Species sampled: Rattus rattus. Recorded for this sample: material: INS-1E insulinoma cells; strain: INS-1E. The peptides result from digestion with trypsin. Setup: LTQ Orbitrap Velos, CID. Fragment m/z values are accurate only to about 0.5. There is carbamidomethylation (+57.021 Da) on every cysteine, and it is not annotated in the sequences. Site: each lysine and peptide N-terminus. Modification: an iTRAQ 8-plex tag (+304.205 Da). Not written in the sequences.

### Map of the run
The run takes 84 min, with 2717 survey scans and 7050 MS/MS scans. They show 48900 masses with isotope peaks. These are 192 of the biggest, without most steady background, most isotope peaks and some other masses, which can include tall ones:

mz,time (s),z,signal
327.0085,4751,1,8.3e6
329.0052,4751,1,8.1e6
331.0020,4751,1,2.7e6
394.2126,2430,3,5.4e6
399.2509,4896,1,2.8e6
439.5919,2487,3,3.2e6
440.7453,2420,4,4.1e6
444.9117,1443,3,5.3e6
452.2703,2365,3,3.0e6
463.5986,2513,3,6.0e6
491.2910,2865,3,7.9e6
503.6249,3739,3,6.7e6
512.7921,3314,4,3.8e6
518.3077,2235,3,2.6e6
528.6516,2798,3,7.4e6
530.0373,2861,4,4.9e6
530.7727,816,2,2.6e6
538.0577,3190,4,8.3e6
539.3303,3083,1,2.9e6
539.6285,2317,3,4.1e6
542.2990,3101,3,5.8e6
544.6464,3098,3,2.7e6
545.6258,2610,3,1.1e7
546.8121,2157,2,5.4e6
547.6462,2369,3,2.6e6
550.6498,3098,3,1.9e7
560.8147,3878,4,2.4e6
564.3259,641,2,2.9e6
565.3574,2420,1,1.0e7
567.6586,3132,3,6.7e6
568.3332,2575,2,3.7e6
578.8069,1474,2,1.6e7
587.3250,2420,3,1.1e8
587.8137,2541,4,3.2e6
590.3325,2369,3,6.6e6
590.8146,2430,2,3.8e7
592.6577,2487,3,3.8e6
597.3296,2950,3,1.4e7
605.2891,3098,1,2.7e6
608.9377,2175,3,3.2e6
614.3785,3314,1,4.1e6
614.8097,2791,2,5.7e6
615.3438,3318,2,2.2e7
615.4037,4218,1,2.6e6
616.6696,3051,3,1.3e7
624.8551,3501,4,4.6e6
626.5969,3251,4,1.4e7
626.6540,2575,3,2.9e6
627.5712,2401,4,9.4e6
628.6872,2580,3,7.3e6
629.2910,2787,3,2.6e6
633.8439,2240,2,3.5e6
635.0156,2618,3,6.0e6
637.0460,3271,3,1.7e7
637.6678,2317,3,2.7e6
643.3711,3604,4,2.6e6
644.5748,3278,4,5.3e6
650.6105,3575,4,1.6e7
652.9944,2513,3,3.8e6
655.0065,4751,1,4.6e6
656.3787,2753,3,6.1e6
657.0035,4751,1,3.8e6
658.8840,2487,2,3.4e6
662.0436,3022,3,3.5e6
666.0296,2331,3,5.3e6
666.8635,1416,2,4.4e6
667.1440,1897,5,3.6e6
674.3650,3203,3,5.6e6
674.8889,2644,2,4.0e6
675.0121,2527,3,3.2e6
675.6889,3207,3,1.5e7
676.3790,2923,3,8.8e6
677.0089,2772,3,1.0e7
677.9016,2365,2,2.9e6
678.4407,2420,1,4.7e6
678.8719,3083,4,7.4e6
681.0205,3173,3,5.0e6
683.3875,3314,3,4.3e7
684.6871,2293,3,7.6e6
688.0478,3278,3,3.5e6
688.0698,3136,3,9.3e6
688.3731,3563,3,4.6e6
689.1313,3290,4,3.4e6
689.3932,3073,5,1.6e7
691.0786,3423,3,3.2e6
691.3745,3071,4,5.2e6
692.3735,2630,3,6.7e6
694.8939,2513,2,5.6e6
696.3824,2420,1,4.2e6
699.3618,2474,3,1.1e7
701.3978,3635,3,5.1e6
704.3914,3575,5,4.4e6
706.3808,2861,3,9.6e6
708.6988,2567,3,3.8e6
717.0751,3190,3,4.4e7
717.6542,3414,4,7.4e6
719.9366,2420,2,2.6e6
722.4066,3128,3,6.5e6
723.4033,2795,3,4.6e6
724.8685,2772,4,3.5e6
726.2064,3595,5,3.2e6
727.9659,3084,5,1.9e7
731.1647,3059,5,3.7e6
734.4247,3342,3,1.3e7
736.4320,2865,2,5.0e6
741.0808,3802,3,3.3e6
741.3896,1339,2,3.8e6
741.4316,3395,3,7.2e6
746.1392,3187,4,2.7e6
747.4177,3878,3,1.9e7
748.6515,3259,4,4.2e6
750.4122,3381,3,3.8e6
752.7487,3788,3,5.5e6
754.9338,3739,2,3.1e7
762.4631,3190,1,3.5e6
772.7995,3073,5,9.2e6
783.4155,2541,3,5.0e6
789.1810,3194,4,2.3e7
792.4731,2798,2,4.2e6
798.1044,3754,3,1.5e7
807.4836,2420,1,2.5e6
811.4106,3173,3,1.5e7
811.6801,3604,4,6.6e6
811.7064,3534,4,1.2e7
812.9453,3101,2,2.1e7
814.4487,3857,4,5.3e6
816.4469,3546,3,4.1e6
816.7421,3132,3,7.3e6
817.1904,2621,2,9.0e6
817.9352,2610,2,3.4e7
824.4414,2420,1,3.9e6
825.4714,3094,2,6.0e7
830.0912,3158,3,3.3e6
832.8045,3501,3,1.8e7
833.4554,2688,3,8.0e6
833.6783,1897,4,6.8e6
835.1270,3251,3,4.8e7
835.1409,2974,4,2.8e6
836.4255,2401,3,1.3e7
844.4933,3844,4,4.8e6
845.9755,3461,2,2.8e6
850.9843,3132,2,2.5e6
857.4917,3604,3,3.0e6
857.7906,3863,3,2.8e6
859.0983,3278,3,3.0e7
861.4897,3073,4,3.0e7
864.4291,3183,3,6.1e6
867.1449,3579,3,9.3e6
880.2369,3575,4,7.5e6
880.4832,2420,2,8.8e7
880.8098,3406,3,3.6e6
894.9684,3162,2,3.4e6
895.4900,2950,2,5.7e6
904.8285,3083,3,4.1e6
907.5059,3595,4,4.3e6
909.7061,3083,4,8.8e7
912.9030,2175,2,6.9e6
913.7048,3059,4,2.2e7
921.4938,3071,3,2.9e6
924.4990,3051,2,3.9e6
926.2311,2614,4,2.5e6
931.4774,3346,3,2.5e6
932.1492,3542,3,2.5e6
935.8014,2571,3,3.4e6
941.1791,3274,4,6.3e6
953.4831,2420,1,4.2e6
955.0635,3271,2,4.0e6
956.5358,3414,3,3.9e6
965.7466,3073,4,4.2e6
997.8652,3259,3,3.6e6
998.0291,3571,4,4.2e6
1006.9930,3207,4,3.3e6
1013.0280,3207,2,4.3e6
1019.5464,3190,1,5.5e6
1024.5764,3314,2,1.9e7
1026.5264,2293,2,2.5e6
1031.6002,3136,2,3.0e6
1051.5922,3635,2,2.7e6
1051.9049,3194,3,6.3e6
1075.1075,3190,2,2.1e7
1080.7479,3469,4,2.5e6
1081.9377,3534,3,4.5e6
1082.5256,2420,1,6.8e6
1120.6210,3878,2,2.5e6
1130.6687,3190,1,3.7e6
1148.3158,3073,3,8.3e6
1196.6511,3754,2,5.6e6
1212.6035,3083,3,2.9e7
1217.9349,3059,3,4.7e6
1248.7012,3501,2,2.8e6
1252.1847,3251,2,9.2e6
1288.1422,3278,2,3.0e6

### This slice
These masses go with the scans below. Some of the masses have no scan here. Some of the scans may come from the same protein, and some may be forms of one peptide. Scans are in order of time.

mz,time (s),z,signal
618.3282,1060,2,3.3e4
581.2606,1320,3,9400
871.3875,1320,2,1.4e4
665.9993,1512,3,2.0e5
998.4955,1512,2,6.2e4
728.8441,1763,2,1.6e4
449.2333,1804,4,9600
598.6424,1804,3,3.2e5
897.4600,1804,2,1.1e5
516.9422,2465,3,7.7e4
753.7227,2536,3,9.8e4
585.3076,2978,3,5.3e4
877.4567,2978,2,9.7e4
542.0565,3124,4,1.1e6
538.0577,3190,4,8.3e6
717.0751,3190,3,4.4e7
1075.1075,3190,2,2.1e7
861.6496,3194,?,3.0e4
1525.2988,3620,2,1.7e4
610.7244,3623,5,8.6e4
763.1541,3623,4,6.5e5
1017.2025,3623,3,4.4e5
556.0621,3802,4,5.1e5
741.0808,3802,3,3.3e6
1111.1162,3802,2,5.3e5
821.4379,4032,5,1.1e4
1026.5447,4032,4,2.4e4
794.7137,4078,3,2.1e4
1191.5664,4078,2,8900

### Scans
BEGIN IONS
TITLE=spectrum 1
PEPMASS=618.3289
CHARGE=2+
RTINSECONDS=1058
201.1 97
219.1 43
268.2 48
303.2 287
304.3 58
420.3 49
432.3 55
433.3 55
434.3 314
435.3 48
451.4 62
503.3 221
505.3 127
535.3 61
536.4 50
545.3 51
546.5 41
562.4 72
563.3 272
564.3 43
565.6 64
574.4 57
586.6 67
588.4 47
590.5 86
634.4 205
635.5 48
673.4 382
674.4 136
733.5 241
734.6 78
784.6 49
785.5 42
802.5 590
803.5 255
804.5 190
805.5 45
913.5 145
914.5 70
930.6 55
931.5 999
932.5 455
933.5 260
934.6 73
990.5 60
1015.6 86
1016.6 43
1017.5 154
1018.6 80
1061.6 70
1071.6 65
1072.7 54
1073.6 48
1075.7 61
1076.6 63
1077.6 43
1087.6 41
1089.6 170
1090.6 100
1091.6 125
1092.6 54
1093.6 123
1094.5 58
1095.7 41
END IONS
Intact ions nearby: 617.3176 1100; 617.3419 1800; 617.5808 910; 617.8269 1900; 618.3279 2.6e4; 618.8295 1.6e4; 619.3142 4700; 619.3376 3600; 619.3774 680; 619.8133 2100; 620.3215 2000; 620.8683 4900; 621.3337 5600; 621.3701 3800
Shortlist:
  EEAVAEGAR, probability 99%
Protein: Interferon regulatory factor 2 binding protein 1 (Irf2bp1, D4AAZ8, Rattus norvegicus)
Fragment ions: y_3 303.2, y_4 432.3, y_5 503.3, y_7 673.4, y_8 802.5, b_1 434.3, b_2 563.3, b_3 634.4, b_4 733.5, b_6 933.5, b_7 990.5, b_8 1061.6, b_2-H2O 545.3, a_2 535.3, b_1 isotope 435.3, b_2 isotope 564.3, b_3 isotope 635.5, y_7 isotope 674.4, b_4 isotope 734.6, y_8 isotope 803.5, b_6 isotope 934.6

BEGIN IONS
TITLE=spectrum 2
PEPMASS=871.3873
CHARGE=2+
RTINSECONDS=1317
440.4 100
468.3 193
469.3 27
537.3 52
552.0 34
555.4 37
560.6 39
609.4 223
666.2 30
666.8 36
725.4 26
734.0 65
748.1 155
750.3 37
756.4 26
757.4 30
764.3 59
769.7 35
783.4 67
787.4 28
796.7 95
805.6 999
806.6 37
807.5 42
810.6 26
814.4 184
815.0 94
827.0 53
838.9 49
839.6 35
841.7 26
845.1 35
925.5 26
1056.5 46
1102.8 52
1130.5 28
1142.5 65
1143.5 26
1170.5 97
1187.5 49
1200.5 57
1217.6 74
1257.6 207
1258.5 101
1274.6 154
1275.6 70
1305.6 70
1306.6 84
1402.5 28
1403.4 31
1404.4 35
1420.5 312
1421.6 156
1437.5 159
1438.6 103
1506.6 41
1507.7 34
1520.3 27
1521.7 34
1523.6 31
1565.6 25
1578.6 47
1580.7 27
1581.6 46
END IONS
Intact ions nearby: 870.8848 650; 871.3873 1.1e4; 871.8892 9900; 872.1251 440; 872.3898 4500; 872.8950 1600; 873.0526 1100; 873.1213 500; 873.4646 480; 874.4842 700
Shortlist:
  YSGGNYRDNYDN, probability 99%
Protein: RNA-binding protein 3 (Rbm3, Q925G0, Rattus norvegicus)
Fragment ions: y_9 1130.5, y_10 1187.5, y_11 1274.6, b_1 468.3, b_2 555.4, b_5 783.4, b_8 1217.6, b_8 2+ 609.4, b_10 2+ 748.1, b_11 2+ 805.6, y_10-NH3 1170.5, y_11-NH3 1257.6, b_8-NH3 1200.5, a_1 440.4, b_1 isotope 469.3, y_11-NH3 isotope 1258.5, y_11 isotope 1275.6

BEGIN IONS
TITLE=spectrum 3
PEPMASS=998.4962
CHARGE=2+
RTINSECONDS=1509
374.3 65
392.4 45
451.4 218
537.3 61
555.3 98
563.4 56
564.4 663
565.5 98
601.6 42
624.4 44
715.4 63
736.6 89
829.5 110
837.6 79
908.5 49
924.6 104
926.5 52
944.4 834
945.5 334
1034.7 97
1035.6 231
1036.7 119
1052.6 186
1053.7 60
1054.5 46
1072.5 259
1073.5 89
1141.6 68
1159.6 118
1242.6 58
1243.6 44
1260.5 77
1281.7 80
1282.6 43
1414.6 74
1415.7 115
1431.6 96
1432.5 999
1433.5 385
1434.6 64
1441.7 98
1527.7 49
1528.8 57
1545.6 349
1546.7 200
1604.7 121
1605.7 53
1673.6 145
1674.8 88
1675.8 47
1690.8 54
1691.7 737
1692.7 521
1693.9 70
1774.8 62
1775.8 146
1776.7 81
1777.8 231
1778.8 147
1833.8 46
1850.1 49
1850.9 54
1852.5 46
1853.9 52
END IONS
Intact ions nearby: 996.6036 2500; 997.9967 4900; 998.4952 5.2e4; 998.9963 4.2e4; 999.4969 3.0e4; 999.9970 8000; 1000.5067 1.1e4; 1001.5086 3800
Shortlist:
  SYCNDQSTGDIK, probability 99%
Protein: Hypoxanthine-guanine phosphoribosyltransferase (Hprt1, P27605, Rattus norvegicus)
Fragment ions: y_1 451.4, y_2 564.4, y_4 736.6, y_5 837.6, y_6 924.6, y_7 1052.6, y_9 1281.7, y_10 1441.7, y_11 1604.7, b_1 392.4, b_2 555.3, b_3 715.4, b_4 829.5, b_5 944.4, b_6 1072.5, b_7 1159.6, b_8 1260.5, b_10 1432.5, b_11 1545.6, y_7-NH3 1035.6, b_2-H2O 537.3, b_5-H2O 926.5, b_7-H2O 1141.6, b_8-H2O 1242.6, b_10-H2O 1414.6, b_10-NH3 1415.7, b_11-H2O 1527.7, b_11-NH3 1528.8, y_2 isotope 565.5, b_5 isotope 945.5, y_7-NH3 isotope 1036.7, y_7 isotope 1053.7, b_6 isotope 1073.5, y_9 isotope 1282.6, b_10 isotope 1433.5, b_11 isotope 1546.7, y_11 isotope 1605.7

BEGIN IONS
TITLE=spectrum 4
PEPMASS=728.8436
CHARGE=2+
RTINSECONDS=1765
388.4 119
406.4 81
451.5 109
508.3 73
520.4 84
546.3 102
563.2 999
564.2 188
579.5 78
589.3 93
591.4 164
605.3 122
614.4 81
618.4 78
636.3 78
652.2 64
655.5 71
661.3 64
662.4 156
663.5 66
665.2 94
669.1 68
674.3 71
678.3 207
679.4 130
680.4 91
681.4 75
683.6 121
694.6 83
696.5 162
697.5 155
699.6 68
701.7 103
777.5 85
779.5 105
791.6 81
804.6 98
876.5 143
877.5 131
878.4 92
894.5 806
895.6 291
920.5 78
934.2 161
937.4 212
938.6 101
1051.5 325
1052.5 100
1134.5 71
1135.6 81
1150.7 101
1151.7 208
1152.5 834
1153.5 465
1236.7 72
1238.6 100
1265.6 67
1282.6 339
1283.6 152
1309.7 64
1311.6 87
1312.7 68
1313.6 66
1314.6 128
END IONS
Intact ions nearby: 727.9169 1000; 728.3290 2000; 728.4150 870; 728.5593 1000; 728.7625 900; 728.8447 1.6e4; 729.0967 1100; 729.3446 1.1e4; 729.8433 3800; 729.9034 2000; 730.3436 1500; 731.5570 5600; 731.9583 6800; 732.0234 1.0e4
Shortlist:
  TNCVDCLDR, probability 99%
Protein: FIG4 phosphoinositide 5-phosphatase (Fig4, A6KTC8, Rattus norvegicus)
Fragment ions: y_4 563.2, y_5 678.3, y_6 777.5, y_7 937.4, y_8 1051.5, b_1 406.4, b_2 520.4, b_3 680.4, b_4 779.5, b_5 894.5, b_8 1282.6, y_5-NH3 661.3, b_5-H2O 876.5, b_8-NH3 1265.6, a_3 652.2, y_4 isotope 564.2, b_5 isotope 895.6, y_7 isotope 938.6, y_8 isotope 1052.5, b_8 isotope 1283.6

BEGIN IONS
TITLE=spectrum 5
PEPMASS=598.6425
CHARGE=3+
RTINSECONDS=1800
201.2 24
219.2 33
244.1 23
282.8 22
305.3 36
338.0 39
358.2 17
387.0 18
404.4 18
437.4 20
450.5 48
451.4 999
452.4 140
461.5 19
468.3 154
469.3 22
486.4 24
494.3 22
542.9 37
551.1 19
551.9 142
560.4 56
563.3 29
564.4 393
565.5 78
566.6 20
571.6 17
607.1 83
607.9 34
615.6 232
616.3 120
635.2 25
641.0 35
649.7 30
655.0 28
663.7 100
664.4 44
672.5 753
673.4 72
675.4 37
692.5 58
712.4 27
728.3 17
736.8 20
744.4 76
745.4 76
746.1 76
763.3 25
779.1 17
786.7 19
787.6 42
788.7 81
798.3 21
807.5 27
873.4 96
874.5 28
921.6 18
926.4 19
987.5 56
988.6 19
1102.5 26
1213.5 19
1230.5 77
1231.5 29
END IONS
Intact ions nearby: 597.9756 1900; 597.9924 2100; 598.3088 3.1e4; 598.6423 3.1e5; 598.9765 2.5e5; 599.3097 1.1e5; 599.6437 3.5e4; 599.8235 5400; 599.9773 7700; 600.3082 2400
Shortlist:
  YM(ox)EENDQLK, probability 99%
Protein: B-cell receptor-associated protein (Bcap31, A0A0G2JXK2, Rattus norvegicus)
Fragment ions: y_1 451.4, y_2 564.4, y_2 2+ 282.8, y_3 692.5, y_4 807.5, y_5 921.6, b_1 468.3, b_3 744.4, b_4 873.4, b_5 987.5, b_5 2+ 494.3, b_6 1102.5, b_6 2+ 551.9, b_7 1230.5, b_8 2+ 672.5, y_3-NH3 675.4, b_6-H2O 2+ 542.9, b_7-H2O 2+ 607.1, b_7 2+ or b_2 615.6, y_8 2+ or b_8-H2O 2+ 663.7, y_1 isotope 452.4, b_1 isotope 469.3, y_2 isotope 565.5, b_4 isotope 874.5, b_5 isotope 988.6, b_7 isotope 1231.5

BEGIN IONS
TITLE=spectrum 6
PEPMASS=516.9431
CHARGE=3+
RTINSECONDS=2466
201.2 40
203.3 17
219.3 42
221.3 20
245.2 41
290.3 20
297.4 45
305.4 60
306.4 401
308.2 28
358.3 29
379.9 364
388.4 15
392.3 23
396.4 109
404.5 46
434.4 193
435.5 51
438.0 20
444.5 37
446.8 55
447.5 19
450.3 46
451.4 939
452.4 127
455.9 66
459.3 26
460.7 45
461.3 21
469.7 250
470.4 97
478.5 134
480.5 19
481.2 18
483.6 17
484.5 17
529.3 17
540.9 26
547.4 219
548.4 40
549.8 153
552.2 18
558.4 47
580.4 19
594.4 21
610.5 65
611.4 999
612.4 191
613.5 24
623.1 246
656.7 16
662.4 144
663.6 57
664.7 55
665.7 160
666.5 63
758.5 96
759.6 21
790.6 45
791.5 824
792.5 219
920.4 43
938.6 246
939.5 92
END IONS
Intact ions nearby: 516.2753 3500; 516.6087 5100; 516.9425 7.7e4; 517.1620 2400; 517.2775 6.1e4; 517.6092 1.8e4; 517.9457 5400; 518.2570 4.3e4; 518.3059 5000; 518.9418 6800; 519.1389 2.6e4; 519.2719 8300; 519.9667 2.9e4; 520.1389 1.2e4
Shortlist:
  EIDEFCK, probability 99%
Protein: Sorbitol dehydrogenase (Sord, P27867, Rattus norvegicus)
Fragment ions: y_1 451.4, y_2 611.4, y_2 2+ 306.4, y_3 758.5, y_3 2+ 379.9, y_4 2+ 444.5, y_6 2+ 558.4, b_1 434.4, b_2 547.4, b_3 662.4, b_4 791.5, b_4 2+ 396.4, b_5 938.6, b_5 2+ 469.7, y_2-NH3 594.4, b_1 isotope 435.5, y_1 isotope 452.4, b_2 isotope 548.4, y_2 isotope 612.4, y_3 isotope 759.6, b_4 isotope 792.5, b_5 isotope 939.5

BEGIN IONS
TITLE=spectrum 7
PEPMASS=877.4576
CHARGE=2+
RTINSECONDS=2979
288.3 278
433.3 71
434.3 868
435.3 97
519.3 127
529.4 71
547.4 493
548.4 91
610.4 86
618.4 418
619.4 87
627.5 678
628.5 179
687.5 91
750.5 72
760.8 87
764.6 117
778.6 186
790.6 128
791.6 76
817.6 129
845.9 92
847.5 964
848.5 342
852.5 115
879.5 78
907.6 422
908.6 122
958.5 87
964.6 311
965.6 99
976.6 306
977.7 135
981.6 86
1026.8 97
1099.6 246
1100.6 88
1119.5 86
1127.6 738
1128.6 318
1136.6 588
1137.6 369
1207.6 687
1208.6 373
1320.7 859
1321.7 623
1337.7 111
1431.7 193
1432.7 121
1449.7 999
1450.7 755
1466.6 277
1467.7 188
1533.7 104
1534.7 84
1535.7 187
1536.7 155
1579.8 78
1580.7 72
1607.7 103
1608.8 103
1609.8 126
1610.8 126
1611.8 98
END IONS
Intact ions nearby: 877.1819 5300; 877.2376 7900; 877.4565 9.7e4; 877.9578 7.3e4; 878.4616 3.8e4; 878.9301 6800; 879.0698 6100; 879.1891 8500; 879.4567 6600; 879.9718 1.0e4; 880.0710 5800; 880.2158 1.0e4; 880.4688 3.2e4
Shortlist:
  ELACEGYPIELR, probability 99%
Protein: Adhesion G protein-coupled receptor L1 (Adgrl1, O88917, Rattus norvegicus)
Fragment ions: y_2 288.3, y_5 627.5, y_6 790.6, y_7 847.5, y_8 976.6, y_9 1136.6, y_10 1207.6, y_11 1320.7, b_1 434.3, b_2 547.4, b_3 618.4, b_4 778.6, b_5 907.6, b_6 964.6, b_7 1127.6, b_9 1337.7, b_11 1579.8, y_5-NH3 610.4, y_8-H2O 958.5, y_9-NH3 1119.5, b_2-H2O 529.4, a_2 519.3, a_4 750.5, a_5 879.5, a_7 1099.6, b_1 isotope 435.3, b_2 isotope 548.4, b_3 isotope 619.4, y_5 isotope 628.5, y_6 isotope 791.6, y_7 isotope 848.5, b_5 isotope 908.6, b_6 isotope 965.6, y_8 isotope 977.7, b_7 isotope 1128.6, y_9 isotope 1137.6, y_10 isotope 1208.6, y_11 isotope 1321.7, b_11 isotope 1580.7

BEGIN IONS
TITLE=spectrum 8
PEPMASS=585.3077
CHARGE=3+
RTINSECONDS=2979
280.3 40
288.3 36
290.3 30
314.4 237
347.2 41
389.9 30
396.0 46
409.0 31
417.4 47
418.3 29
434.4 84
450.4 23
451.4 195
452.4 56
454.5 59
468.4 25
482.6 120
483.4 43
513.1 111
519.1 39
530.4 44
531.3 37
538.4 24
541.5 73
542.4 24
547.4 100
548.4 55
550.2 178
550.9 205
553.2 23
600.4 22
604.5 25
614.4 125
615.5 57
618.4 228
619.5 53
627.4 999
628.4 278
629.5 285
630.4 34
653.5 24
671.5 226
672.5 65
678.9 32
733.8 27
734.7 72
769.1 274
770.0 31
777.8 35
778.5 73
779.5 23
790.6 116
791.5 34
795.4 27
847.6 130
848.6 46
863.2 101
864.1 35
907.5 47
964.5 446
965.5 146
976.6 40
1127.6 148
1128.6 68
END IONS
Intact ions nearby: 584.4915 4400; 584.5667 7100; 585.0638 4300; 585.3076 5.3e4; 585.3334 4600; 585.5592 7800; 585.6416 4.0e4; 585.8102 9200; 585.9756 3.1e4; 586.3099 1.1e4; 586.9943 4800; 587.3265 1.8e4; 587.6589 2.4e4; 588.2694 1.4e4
Same neutral mass as scan 7, in a different charge state and at about the same time. The peaks in common include scan 7's b_4, b_5, b_6, b_7, y_2, y_5, y_7 and y_8.
Shortlist:
  ELACEGYPIELR, probability 99%
Protein: Adhesion G protein-coupled receptor L1 (Adgrl1, O88917, Rattus norvegicus)
Fragment ions: y_2 288.3, y_3 417.4, y_4 530.4, y_5 627.4, y_5 2+ 314.4, y_6 2+ 396.0, y_7 847.6, y_8 976.6, b_1 434.4, b_2 547.4, b_3 618.4, b_4 778.5, b_5 907.5, b_6 964.5, b_6 2+ 482.6, b_7 1127.6, b_3-H2O 600.4, y_6 or b_11 2+ 790.6, b_3 isotope 619.5, y_5 isotope 628.4, b_4 isotope 779.5, y_7 isotope 848.6, b_6 isotope 965.5, b_7 isotope 1128.6

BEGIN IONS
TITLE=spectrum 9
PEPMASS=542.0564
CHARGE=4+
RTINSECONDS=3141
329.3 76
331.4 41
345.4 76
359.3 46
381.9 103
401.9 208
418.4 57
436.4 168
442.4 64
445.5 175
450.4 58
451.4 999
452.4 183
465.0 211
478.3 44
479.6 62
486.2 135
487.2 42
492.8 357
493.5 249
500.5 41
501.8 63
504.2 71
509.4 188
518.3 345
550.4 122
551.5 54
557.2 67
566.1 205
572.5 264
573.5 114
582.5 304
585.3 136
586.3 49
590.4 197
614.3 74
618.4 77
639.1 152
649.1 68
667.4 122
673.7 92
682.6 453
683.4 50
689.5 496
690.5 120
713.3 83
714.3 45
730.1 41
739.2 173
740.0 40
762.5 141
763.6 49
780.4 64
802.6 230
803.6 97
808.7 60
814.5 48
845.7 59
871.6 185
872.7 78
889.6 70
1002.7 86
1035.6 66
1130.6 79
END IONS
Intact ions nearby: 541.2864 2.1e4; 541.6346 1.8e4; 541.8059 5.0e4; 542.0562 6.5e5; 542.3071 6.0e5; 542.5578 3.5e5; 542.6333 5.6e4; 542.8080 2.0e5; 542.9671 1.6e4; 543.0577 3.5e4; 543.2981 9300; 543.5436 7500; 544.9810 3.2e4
Shortlist:
  LGDVISIQP(ox)CPDVK, probability 80%
  LGDVISIQPCP(ox)DVK, probability 10%
Positional isomers that this scan does not fully resolve.
Protein: Transitional endoplasmic reticulum ATPase (Vcp, P46462, Rattus norvegicus)
Fragment ions (best match): y_1 451.4, y_2 550.4, y_4 762.5, y_4 2+ 381.9, y_6 1035.6, y_6 2+ 518.3, y_7 2+ 582.5, y_8 2+ 639.1, y_9 2+ 682.6, y_10 2+ 739.2, b_1 418.4, b_3 590.4, b_4 689.5, b_5 802.6, b_5 2+ 401.9, b_6 889.6, b_6 2+ 445.5, b_7 1002.7, b_8 1130.6, b_8 2+ 566.1, b_6-H2O 871.6, b_7-H2O 2+ 492.8, y_1 isotope 452.4, y_2 isotope 551.5, b_4 isotope 690.5, y_4 isotope 763.6, b_5 isotope 803.6, b_6-H2O isotope 872.7

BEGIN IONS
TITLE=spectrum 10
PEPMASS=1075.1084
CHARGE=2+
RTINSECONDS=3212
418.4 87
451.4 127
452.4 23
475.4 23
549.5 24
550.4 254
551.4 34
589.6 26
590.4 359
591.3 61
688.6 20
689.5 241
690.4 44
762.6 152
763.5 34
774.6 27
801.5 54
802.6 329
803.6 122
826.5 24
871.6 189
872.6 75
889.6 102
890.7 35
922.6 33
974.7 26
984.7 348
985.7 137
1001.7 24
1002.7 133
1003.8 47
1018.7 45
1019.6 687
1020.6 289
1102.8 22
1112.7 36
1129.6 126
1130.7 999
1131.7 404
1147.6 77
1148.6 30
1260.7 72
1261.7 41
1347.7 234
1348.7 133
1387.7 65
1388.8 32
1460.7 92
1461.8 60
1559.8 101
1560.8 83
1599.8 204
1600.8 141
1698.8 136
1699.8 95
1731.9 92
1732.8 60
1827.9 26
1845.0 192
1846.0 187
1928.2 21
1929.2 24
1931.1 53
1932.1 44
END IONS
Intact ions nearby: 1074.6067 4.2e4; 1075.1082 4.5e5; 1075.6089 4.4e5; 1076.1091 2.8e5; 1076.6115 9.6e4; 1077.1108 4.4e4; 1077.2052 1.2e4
Shortlist:
  LGDVISIQPCPDVK, probability 99%
Protein: Transitional endoplasmic reticulum ATPase (Vcp, P46462, Rattus norvegicus)
Fragment ions: y_1 451.4, y_2 550.4, y_4 762.6, y_5 922.6, y_6 1019.6, y_7 1147.6, y_8 1260.7, y_9 1347.7, y_10 1460.7, y_11 1559.8, y_13 1731.9, b_1 418.4, b_2 475.4, b_3 590.4, b_4 689.5, b_5 802.6, b_6 889.6, b_7 1002.7, b_8 1130.7, b_10 1387.7, b_12 1599.8, b_13 1698.8, y_6-H2O 1001.7, y_7-H2O 1129.6, b_6-H2O 871.6, b_7-H2O 984.7, b_8-H2O 1112.7, a_5 774.6, a_7 974.7, a_8 1102.8, y_1 isotope 452.4, y_2 isotope 551.4, b_3 isotope 591.3, b_4 isotope 690.4, y_4 isotope 763.5, b_5 isotope 803.6, b_6-H2O isotope 872.6, b_6 isotope 890.7, b_7-H2O isotope 985.7, b_7 isotope 1003.8, y_6 isotope 1020.6, b_8 isotope 1131.7, y_7 isotope 1148.6, y_8 isotope 1261.7, y_9 isotope 1348.7, b_10 isotope 1388.8, y_10 isotope 1461.8, y_11 isotope 1560.8, b_12 isotope 1600.8, b_13 isotope 1699.8, y_13 isotope 1732.8

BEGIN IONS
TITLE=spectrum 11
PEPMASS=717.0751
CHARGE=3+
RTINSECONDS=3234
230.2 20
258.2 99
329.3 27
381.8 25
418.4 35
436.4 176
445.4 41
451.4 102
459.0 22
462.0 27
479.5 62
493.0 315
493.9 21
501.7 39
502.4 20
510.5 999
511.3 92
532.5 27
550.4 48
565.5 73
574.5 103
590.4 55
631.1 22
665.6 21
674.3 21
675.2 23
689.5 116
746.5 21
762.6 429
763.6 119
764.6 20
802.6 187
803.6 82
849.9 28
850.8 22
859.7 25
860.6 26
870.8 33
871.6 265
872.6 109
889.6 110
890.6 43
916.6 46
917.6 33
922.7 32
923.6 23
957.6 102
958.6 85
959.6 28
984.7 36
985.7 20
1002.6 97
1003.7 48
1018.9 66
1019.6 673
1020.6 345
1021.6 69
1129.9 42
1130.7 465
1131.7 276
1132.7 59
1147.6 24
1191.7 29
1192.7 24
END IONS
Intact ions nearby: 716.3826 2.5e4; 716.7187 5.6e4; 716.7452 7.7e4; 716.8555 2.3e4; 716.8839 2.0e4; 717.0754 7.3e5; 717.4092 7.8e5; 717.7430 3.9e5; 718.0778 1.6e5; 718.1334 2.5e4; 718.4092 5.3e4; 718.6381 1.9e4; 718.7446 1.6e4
Same neutral mass as scan 10, in a different charge state and at about the same time. Recurring here: scan 10's b_6, b_8, y_1, y_2, y_4, y_5, y_6 and y_7.
Shortlist:
  LGDVISIQPCPDVK, probability 99%
Protein: Transitional endoplasmic reticulum ATPase (Vcp, P46462, Rattus norvegicus)
Fragment ions: y_1 451.4, y_2 550.4, y_4 762.6, y_4 2+ 381.8, y_5 922.7, y_5 2+ 462.0, y_6 1019.6, y_6 2+ 510.5, y_7 1147.6, y_7 2+ 574.5, y_8 2+ 631.1, b_1 418.4, b_3 590.4, b_4 689.5, b_5 802.6, b_6 889.6, b_8 1130.7, y_2-H2O 532.5, b_6-H2O 871.6, b_7-H2O 984.7, b_7-H2O 2+ 493.0, b_7 or y_6-NH3 1002.6, y_4 isotope 763.6, b_5 isotope 803.6, b_6-H2O isotope 872.6, b_6 isotope 890.6, y_5 isotope 923.6, b_7-H2O isotope 985.7, y_6 isotope 1020.6, b_8 isotope 1131.7

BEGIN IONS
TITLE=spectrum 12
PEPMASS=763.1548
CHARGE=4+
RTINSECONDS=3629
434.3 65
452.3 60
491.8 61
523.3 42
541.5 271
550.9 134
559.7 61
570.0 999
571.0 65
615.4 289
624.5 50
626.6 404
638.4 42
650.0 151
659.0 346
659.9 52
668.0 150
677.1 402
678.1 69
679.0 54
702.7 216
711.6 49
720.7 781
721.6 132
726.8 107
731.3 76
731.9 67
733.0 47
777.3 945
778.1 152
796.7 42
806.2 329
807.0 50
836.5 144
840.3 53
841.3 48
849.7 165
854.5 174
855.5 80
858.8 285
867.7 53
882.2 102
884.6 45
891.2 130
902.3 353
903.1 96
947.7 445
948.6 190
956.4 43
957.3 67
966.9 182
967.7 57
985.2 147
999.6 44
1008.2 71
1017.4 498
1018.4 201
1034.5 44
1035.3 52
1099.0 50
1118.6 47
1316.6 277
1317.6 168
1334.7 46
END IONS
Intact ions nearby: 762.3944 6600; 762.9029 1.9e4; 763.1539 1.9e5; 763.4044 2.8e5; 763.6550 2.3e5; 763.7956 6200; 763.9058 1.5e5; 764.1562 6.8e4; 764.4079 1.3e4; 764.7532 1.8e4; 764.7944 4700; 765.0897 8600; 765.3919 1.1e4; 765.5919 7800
Shortlist:
  FADDTYTESYISTIGVDFKIR, probability 99%
Protein: Ras-related protein Rab-1A (Rab1A, Q6NYB7, Rattus norvegicus) (or a close relative)
Fragment ions: y_4 867.7, y_4 2+ 434.3, y_6 2+ 541.5, y_7 2+ 570.0, y_8 2+ 626.6, y_9 2+ 677.1, y_11 2+ 777.3, y_12 2+ 858.8, y_13 2+ 902.3, y_14 2+ 966.9, b_1 452.3, b_2 523.3, b_3 638.4, b_5 854.5, b_7 1118.6, b_9 1334.7, b_11 2+ 806.2, b_14 2+ 956.4, b_15 2+ 985.2, b_16 2+ 1034.5, y_3-H2O 702.7, b_5-H2O 836.5, b_9-H2O 1316.6, b_13-H2O 2+ 891.2, b_14-H2O 2+ 947.7, b_9 2+ or y_9-H2O 2+ 668.0, y_10 2+ or y_3 720.7, y_15 2+ or b_6 1017.4, b_5 isotope 855.5, b_9-H2O isotope 1317.6

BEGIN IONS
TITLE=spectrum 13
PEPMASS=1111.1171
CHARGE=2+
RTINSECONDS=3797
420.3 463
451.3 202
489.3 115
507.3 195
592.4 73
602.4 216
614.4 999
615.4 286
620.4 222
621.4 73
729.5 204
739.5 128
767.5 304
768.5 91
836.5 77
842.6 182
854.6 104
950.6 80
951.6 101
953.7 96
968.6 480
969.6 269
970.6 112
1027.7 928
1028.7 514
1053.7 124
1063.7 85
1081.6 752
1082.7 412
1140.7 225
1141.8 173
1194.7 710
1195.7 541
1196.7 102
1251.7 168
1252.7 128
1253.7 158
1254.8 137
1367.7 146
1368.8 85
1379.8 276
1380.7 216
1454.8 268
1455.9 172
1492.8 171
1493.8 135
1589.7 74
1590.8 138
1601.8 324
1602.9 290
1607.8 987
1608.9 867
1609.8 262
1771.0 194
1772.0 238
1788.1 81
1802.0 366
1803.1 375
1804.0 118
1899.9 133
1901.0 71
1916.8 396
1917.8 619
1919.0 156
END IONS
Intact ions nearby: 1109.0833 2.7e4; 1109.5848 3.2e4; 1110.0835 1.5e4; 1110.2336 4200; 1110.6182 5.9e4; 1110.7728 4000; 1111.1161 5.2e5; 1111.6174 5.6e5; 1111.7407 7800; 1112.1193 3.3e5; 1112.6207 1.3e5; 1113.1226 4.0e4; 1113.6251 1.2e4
Shortlist:
  DSIFSNLIGQLDYK, probability 99%
Protein: Trifunctional enzyme subunit alpha, mitochondrial (Hadha, Q64428, Rattus norvegicus)
Fragment ions: y_1 451.3, y_2 614.4, y_3 729.5, y_4 842.6, y_5 970.6, y_6 1027.7, y_7 1140.7, y_8 1253.7, y_9 1367.7, y_10 1454.8, y_11 1601.8, y_13 1802.0, b_1 420.3, b_2 507.3, b_3 620.4, b_4 767.5, b_5 854.6, b_6 968.6, b_7 1081.6, b_8 1194.7, b_9 1251.7, b_10 1379.8, b_11 1492.8, b_12 1607.8, b_13 1771.0, b_2-H2O 489.3, b_3-H2O 602.4, b_5-H2O 836.5, b_6-H2O 950.6, b_6-NH3 951.6, b_7-H2O 1063.7, b_12-H2O 1589.7, b_12-NH3 1590.8, a_3 592.4, a_4 739.5, a_7 1053.7, y_2 isotope 615.4, b_3 isotope 621.4, b_4 isotope 768.5, b_6 isotope 969.6, y_6 isotope 1028.7, b_7 isotope 1082.7, y_7 isotope 1141.8, b_8 isotope 1195.7, b_9 isotope 1252.7, y_8 isotope 1254.8, y_9 isotope 1368.8, b_10 isotope 1380.7, y_10 isotope 1455.9, b_11 isotope 1493.8, y_11 isotope 1602.9, b_12 isotope 1608.9, b_13 isotope 1772.0, y_13 isotope 1803.1

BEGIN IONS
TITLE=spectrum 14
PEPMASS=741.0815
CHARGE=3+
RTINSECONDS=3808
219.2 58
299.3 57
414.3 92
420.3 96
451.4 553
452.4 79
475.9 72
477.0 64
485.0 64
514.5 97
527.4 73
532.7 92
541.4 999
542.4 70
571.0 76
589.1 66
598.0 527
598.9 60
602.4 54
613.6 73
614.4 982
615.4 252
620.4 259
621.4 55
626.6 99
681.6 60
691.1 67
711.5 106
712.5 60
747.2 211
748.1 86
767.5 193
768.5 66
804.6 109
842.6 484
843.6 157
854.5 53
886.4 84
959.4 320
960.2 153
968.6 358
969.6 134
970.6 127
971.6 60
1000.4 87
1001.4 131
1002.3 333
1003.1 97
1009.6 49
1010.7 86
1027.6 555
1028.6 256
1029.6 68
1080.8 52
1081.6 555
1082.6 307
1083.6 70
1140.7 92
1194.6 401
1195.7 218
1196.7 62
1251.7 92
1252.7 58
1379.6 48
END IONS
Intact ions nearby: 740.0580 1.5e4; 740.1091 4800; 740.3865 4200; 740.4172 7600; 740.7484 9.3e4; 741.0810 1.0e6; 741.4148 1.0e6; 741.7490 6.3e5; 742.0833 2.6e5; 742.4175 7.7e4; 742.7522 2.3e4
Same neutral mass as scan 13, in a different charge state and at about the same time. Shared peaks include scan 13's b_9, b_10, y_1, y_2, y_4, y_5, y_6 and y_7.
Shortlist:
  DSIFSNLIGQLDYK, probability 99%
Protein: Trifunctional enzyme subunit alpha, mitochondrial (Hadha, Q64428, Rattus norvegicus)
Fragment ions: y_1 451.4, y_2 614.4, y_4 842.6, y_5 970.6, y_6 1027.6, y_6 2+ 514.5, y_7 1140.7, y_7 2+ 571.0, b_1 420.3, b_3 620.4, b_4 767.5, b_5 854.5, b_6 968.6, b_7 1081.6, b_7 2+ 541.4, b_8 1194.6, b_8 2+ 598.0, b_9 1251.7, b_9 2+ 626.6, b_10 1379.6, b_11 2+ 747.2, b_12 2+ 804.6, b_13 2+ 886.4, y_3-H2O 711.5, y_6-H2O 1009.6, y_6-NH3 1010.7, b_3-H2O 602.4, b_8-H2O 2+ 589.1, b_10-H2O 2+ 681.6, y_1 isotope 452.4, y_2 isotope 615.4, b_3 isotope 621.4, b_4 isotope 768.5, y_4 isotope 843.6, b_6 isotope 969.6, y_5 isotope 971.6, y_6 isotope 1028.6, b_7 isotope 1082.6, b_8 isotope 1195.7, b_9 isotope 1252.7

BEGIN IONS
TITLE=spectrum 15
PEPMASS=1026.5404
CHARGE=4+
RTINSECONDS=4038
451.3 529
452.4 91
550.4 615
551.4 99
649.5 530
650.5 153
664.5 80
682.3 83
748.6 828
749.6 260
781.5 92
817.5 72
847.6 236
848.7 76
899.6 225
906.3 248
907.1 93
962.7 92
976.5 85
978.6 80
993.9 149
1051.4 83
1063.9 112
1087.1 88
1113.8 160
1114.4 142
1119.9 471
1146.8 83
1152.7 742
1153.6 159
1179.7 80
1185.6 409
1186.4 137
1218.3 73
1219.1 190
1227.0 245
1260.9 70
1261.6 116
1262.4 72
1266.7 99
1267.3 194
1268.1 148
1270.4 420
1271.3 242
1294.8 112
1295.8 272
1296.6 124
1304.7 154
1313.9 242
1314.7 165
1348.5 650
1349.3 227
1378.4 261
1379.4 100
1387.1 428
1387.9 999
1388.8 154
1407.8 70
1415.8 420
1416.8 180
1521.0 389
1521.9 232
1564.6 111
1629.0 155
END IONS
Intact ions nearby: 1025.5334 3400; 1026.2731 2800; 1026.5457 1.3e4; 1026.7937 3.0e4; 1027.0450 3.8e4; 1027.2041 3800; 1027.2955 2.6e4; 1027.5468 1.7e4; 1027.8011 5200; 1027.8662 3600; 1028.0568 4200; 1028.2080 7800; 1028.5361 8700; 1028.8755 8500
Shortlist:
  LFVGGLNFNTDEQALEDHFSSFGPISEVVVVK, probability 99%
Protein: RNA-binding protein 3 (Rbm3, Q925G0, Rattus norvegicus)
Fragment ions: y_1 451.3, y_2 550.4, y_3 649.5, y_4 748.6, y_5 847.6, b_3 664.5, b_8 1152.7, b_9 1266.7, b_15 2+ 962.7, b_19 2+ 1227.0, b_20 2+ 1270.4, b_22 2+ 1387.1, b_23 2+ 1415.8, b_25 2+ 1521.0, b_26 2+ 1564.6, b_27 2+ 1629.0, y_13-H2O 2+ 817.5, b_21-H2O 2+ 1304.7, b_22-H2O 2+ 1378.4, b_21 2+ or y_10-NH3 1313.9, y_1 isotope 452.4, y_2 isotope 551.4, y_3 isotope 650.5, y_4 isotope 749.6, y_5 isotope 848.7, b_8 isotope 1153.6

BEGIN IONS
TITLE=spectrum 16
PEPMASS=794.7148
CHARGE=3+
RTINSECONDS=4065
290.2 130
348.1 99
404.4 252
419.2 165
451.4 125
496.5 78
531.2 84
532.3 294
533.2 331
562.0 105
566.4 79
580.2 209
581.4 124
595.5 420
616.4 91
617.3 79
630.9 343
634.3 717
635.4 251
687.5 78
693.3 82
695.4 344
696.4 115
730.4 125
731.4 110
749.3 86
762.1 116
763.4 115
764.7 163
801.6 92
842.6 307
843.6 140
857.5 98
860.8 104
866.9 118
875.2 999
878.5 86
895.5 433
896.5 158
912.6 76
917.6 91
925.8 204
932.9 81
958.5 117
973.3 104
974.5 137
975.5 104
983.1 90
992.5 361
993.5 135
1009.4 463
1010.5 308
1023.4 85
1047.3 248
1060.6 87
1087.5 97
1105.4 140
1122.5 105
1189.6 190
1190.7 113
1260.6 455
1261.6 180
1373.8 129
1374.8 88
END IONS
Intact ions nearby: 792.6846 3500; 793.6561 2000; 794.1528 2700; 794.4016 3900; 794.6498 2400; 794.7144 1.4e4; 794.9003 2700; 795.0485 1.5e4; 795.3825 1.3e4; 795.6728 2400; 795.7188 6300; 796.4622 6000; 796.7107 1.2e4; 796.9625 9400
Shortlist:
  VQYFW(diox)EALNNFTNEDR, probability 90%
Protein: E3 ubiquitin-protein ligase HECTD3 (Hectd3, F1LVZ9, Rattus norvegicus)
Fragment ions: y_2 290.2, y_3 419.2, y_4 533.2, y_5 634.3, y_7 895.5, y_8 1009.4, y_9 1122.5, y_9 2+ 562.0, b_1 404.4, b_2 532.3, b_3 695.4, b_4 842.6, b_5 1060.6, b_6 1189.6, b_6 2+ 595.5, b_7 1260.6, b_7 2+ 630.9, b_8 1373.8, b_8 2+ 687.5, b_10 2+ 801.6, b_11 2+ 875.2, b_14 2+ 1047.3, y_8-H2O 2+ 496.5, b_12 2+ or y_14 2+ 925.8, y_5 isotope 635.4, b_3 isotope 696.4, b_4 isotope 843.6, y_7 isotope 896.5, y_8 isotope 1010.5, b_6 isotope 1190.7, b_7 isotope 1261.6, b_8 isotope 1374.8

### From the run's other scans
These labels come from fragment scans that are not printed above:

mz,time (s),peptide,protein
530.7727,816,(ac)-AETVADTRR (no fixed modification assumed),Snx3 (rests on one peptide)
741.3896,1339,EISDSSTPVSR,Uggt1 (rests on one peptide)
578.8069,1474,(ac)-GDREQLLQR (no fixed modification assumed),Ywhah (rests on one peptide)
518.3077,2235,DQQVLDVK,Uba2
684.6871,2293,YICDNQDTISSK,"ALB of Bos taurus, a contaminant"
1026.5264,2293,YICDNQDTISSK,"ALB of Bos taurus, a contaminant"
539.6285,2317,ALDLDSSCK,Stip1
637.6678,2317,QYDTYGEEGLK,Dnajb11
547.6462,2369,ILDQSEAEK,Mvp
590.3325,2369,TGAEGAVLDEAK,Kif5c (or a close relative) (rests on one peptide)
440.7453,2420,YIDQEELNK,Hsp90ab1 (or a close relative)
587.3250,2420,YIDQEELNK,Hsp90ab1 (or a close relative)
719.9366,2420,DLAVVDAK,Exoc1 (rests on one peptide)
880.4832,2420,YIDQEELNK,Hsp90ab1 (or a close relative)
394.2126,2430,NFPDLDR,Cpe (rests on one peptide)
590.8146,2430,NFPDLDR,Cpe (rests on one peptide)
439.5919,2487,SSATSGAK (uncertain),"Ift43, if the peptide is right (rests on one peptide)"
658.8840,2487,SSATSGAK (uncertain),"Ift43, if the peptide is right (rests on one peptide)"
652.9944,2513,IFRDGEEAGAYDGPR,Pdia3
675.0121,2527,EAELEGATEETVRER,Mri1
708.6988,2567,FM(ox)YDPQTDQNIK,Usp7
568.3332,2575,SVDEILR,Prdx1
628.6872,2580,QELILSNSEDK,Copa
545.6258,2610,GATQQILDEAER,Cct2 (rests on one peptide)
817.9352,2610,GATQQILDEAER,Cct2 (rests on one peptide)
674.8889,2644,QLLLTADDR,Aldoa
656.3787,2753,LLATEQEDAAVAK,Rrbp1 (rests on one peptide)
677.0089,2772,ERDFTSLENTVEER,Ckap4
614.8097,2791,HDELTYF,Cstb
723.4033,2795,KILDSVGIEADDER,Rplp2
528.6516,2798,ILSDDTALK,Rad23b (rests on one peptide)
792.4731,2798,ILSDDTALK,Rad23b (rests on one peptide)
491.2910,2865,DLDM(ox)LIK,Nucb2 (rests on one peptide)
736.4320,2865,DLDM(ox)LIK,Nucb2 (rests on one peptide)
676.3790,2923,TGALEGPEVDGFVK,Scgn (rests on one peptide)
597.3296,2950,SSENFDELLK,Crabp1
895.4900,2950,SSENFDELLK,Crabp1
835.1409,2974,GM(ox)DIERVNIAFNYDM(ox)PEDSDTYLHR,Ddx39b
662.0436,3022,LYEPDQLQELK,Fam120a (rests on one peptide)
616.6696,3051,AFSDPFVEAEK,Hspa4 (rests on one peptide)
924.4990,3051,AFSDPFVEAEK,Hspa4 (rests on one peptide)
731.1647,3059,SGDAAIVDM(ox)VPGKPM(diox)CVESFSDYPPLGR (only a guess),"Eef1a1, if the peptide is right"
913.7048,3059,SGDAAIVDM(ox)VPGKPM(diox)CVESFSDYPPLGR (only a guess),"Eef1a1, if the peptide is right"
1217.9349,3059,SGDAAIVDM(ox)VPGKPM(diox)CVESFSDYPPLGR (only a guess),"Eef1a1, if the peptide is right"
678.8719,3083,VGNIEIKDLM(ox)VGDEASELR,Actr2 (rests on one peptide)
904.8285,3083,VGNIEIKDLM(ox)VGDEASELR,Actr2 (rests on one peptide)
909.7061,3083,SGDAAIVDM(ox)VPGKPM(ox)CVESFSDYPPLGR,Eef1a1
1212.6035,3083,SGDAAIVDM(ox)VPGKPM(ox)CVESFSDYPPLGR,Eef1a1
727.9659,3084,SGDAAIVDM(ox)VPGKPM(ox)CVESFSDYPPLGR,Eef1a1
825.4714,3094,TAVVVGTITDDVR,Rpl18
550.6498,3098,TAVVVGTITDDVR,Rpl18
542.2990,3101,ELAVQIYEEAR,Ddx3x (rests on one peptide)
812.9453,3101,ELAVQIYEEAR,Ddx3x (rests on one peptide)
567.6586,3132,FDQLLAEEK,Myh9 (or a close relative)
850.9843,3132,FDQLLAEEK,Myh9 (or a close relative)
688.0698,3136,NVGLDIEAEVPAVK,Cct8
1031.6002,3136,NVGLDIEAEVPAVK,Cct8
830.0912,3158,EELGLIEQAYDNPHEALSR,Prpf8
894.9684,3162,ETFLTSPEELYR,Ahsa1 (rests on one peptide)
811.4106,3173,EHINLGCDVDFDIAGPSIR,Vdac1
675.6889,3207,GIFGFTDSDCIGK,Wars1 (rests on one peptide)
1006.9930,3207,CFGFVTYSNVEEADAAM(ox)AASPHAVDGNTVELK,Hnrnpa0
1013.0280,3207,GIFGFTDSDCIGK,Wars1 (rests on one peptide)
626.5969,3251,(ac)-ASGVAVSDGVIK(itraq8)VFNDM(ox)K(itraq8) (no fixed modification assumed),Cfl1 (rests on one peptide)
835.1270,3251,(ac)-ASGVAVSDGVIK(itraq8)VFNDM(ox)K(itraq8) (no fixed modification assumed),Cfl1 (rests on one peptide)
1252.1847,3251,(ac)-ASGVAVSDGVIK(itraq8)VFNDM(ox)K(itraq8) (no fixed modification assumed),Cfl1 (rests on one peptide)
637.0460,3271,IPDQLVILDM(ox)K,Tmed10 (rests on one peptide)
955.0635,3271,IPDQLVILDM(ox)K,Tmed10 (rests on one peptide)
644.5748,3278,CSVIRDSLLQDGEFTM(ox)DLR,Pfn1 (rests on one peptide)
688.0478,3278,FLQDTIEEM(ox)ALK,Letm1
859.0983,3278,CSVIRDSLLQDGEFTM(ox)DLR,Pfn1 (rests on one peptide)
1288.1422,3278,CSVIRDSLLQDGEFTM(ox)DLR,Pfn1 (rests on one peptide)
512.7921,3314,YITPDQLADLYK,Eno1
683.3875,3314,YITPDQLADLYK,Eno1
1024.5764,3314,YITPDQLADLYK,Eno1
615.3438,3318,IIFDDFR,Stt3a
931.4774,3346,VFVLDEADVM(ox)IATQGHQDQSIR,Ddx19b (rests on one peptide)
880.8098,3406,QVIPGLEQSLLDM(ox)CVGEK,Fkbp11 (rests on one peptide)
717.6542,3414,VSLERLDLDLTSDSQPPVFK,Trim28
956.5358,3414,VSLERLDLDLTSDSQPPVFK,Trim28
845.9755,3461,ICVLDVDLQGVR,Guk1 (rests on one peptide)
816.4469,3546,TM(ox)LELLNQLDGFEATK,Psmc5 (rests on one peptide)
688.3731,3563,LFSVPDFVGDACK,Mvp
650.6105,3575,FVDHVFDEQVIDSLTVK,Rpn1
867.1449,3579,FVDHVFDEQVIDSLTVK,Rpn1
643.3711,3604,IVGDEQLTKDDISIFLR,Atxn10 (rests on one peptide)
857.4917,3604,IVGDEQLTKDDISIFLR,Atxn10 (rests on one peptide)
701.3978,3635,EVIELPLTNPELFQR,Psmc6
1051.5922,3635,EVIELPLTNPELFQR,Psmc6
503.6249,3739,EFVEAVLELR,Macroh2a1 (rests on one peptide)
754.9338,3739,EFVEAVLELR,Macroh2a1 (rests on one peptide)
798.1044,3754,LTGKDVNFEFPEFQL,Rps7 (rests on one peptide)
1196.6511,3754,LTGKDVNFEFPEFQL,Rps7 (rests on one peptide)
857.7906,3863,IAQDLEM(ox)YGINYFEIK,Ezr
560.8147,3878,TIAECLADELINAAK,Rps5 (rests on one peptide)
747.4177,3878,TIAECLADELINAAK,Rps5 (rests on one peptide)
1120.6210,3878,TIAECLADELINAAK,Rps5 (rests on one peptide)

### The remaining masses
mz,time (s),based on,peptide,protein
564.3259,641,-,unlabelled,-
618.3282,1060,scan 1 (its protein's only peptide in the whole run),EEAVAEGAR,Irf2bp1 (rests on one peptide)
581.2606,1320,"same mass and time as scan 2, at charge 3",YSGGNYRDNYDN,Rbm3
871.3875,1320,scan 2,YSGGNYRDNYDN,Rbm3
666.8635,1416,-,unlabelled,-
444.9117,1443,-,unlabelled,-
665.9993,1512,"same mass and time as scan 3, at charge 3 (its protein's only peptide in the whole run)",SYCNDQSTGDIK,Hprt1 (rests on one peptide)
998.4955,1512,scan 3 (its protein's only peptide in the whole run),SYCNDQSTGDIK,Hprt1 (rests on one peptide)
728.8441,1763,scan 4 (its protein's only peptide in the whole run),TNCVDCLDR,Fig4 (rests on one peptide)
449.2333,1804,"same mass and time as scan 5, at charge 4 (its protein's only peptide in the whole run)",YM(ox)EENDQLK,Bcap31 (rests on one peptide)
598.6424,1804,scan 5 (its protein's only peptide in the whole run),YM(ox)EENDQLK,Bcap31 (rests on one peptide)
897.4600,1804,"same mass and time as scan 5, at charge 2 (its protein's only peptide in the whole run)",YM(ox)EENDQLK,Bcap31 (rests on one peptide)
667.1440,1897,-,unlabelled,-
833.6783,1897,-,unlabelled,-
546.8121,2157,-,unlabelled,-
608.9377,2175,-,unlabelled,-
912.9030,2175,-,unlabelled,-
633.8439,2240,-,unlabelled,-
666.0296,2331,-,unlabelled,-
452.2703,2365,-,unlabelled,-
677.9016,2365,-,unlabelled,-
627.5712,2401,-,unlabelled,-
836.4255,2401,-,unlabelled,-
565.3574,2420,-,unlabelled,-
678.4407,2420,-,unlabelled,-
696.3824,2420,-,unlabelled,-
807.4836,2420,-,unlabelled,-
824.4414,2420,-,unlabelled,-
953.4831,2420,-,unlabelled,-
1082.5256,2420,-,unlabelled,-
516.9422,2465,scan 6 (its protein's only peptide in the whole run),EIDEFCK,Sord (rests on one peptide)
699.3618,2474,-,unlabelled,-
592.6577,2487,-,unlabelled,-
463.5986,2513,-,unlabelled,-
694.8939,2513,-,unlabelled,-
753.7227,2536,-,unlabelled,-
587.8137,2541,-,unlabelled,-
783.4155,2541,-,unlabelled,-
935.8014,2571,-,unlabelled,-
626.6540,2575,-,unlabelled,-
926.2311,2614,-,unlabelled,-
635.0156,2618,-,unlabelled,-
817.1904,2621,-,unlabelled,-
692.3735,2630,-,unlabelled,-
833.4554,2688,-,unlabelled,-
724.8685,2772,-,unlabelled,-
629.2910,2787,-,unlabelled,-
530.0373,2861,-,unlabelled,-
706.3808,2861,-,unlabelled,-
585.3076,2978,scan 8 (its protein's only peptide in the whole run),ELACEGYPIELR,Adgrl1 (rests on one peptide)
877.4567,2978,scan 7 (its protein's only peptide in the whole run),ELACEGYPIELR,Adgrl1 (rests on one peptide)
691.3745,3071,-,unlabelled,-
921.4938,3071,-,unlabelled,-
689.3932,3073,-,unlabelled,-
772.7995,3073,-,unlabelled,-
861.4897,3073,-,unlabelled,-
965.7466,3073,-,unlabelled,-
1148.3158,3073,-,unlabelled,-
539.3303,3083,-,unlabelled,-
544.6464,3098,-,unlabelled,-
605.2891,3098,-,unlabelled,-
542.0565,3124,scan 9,LGDVISIQP(ox)CPDVK (site uncertain),Vcp
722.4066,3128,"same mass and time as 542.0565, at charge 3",LGDVISIQP(ox)CPDVK (site uncertain),Vcp
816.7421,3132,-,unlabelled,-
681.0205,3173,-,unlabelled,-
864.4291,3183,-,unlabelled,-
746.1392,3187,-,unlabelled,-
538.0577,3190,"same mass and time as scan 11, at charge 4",LGDVISIQPCPDVK,Vcp
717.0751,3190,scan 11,LGDVISIQPCPDVK,Vcp
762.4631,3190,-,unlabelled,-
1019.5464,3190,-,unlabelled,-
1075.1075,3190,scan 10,LGDVISIQPCPDVK,Vcp
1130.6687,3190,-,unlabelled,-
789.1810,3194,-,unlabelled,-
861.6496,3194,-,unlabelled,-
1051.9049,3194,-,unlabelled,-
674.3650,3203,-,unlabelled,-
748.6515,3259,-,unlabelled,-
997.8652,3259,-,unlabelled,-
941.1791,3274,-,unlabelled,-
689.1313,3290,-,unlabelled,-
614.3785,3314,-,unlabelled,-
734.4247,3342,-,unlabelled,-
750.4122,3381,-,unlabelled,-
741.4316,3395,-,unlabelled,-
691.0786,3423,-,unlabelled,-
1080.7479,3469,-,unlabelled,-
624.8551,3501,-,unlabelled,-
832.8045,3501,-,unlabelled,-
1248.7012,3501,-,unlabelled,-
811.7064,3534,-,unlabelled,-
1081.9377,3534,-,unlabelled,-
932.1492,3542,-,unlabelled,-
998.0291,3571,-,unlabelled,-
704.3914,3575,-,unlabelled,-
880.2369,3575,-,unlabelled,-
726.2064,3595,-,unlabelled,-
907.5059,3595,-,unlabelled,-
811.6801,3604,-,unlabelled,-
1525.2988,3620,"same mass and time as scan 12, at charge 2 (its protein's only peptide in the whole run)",FADDTYTESYISTIGVDFKIR,Rab1A (or a close relative) (rests on one peptide)
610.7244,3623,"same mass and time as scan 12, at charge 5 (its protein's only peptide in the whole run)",FADDTYTESYISTIGVDFKIR,Rab1A (or a close relative) (rests on one peptide)
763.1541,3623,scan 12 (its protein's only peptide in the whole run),FADDTYTESYISTIGVDFKIR,Rab1A (or a close relative) (rests on one peptide)
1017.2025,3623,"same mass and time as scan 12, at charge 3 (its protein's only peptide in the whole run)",FADDTYTESYISTIGVDFKIR,Rab1A (or a close relative) (rests on one peptide)
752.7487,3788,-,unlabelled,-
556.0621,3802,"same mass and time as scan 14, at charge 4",DSIFSNLIGQLDYK,Hadha
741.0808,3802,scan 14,DSIFSNLIGQLDYK,Hadha
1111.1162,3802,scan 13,DSIFSNLIGQLDYK,Hadha
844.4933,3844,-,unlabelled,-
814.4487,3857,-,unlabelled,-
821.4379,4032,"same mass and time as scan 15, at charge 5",LFVGGLNFNTDEQALEDHFSSFGPISEVVVVK,Rbm3
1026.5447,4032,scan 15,LFVGGLNFNTDEQALEDHFSSFGPISEVVVVK,Rbm3
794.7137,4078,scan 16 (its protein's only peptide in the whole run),VQYFW(diox)EALNNFTNEDR,Hectd3 (rests on one peptide)
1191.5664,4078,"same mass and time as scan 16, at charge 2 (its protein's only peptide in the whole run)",VQYFW(diox)EALNNFTNEDR,Hectd3 (rests on one peptide)
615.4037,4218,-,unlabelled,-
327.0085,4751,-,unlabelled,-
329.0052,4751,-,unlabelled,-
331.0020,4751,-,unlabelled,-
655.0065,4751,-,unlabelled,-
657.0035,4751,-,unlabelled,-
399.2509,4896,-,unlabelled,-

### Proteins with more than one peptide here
- Scans 2 and 15: 2 peptides of RNA-binding protein 3 (Rbm3, Q925G0, Rattus norvegicus). These scans cover residues 8-39 and 144-155 of its 155 residues.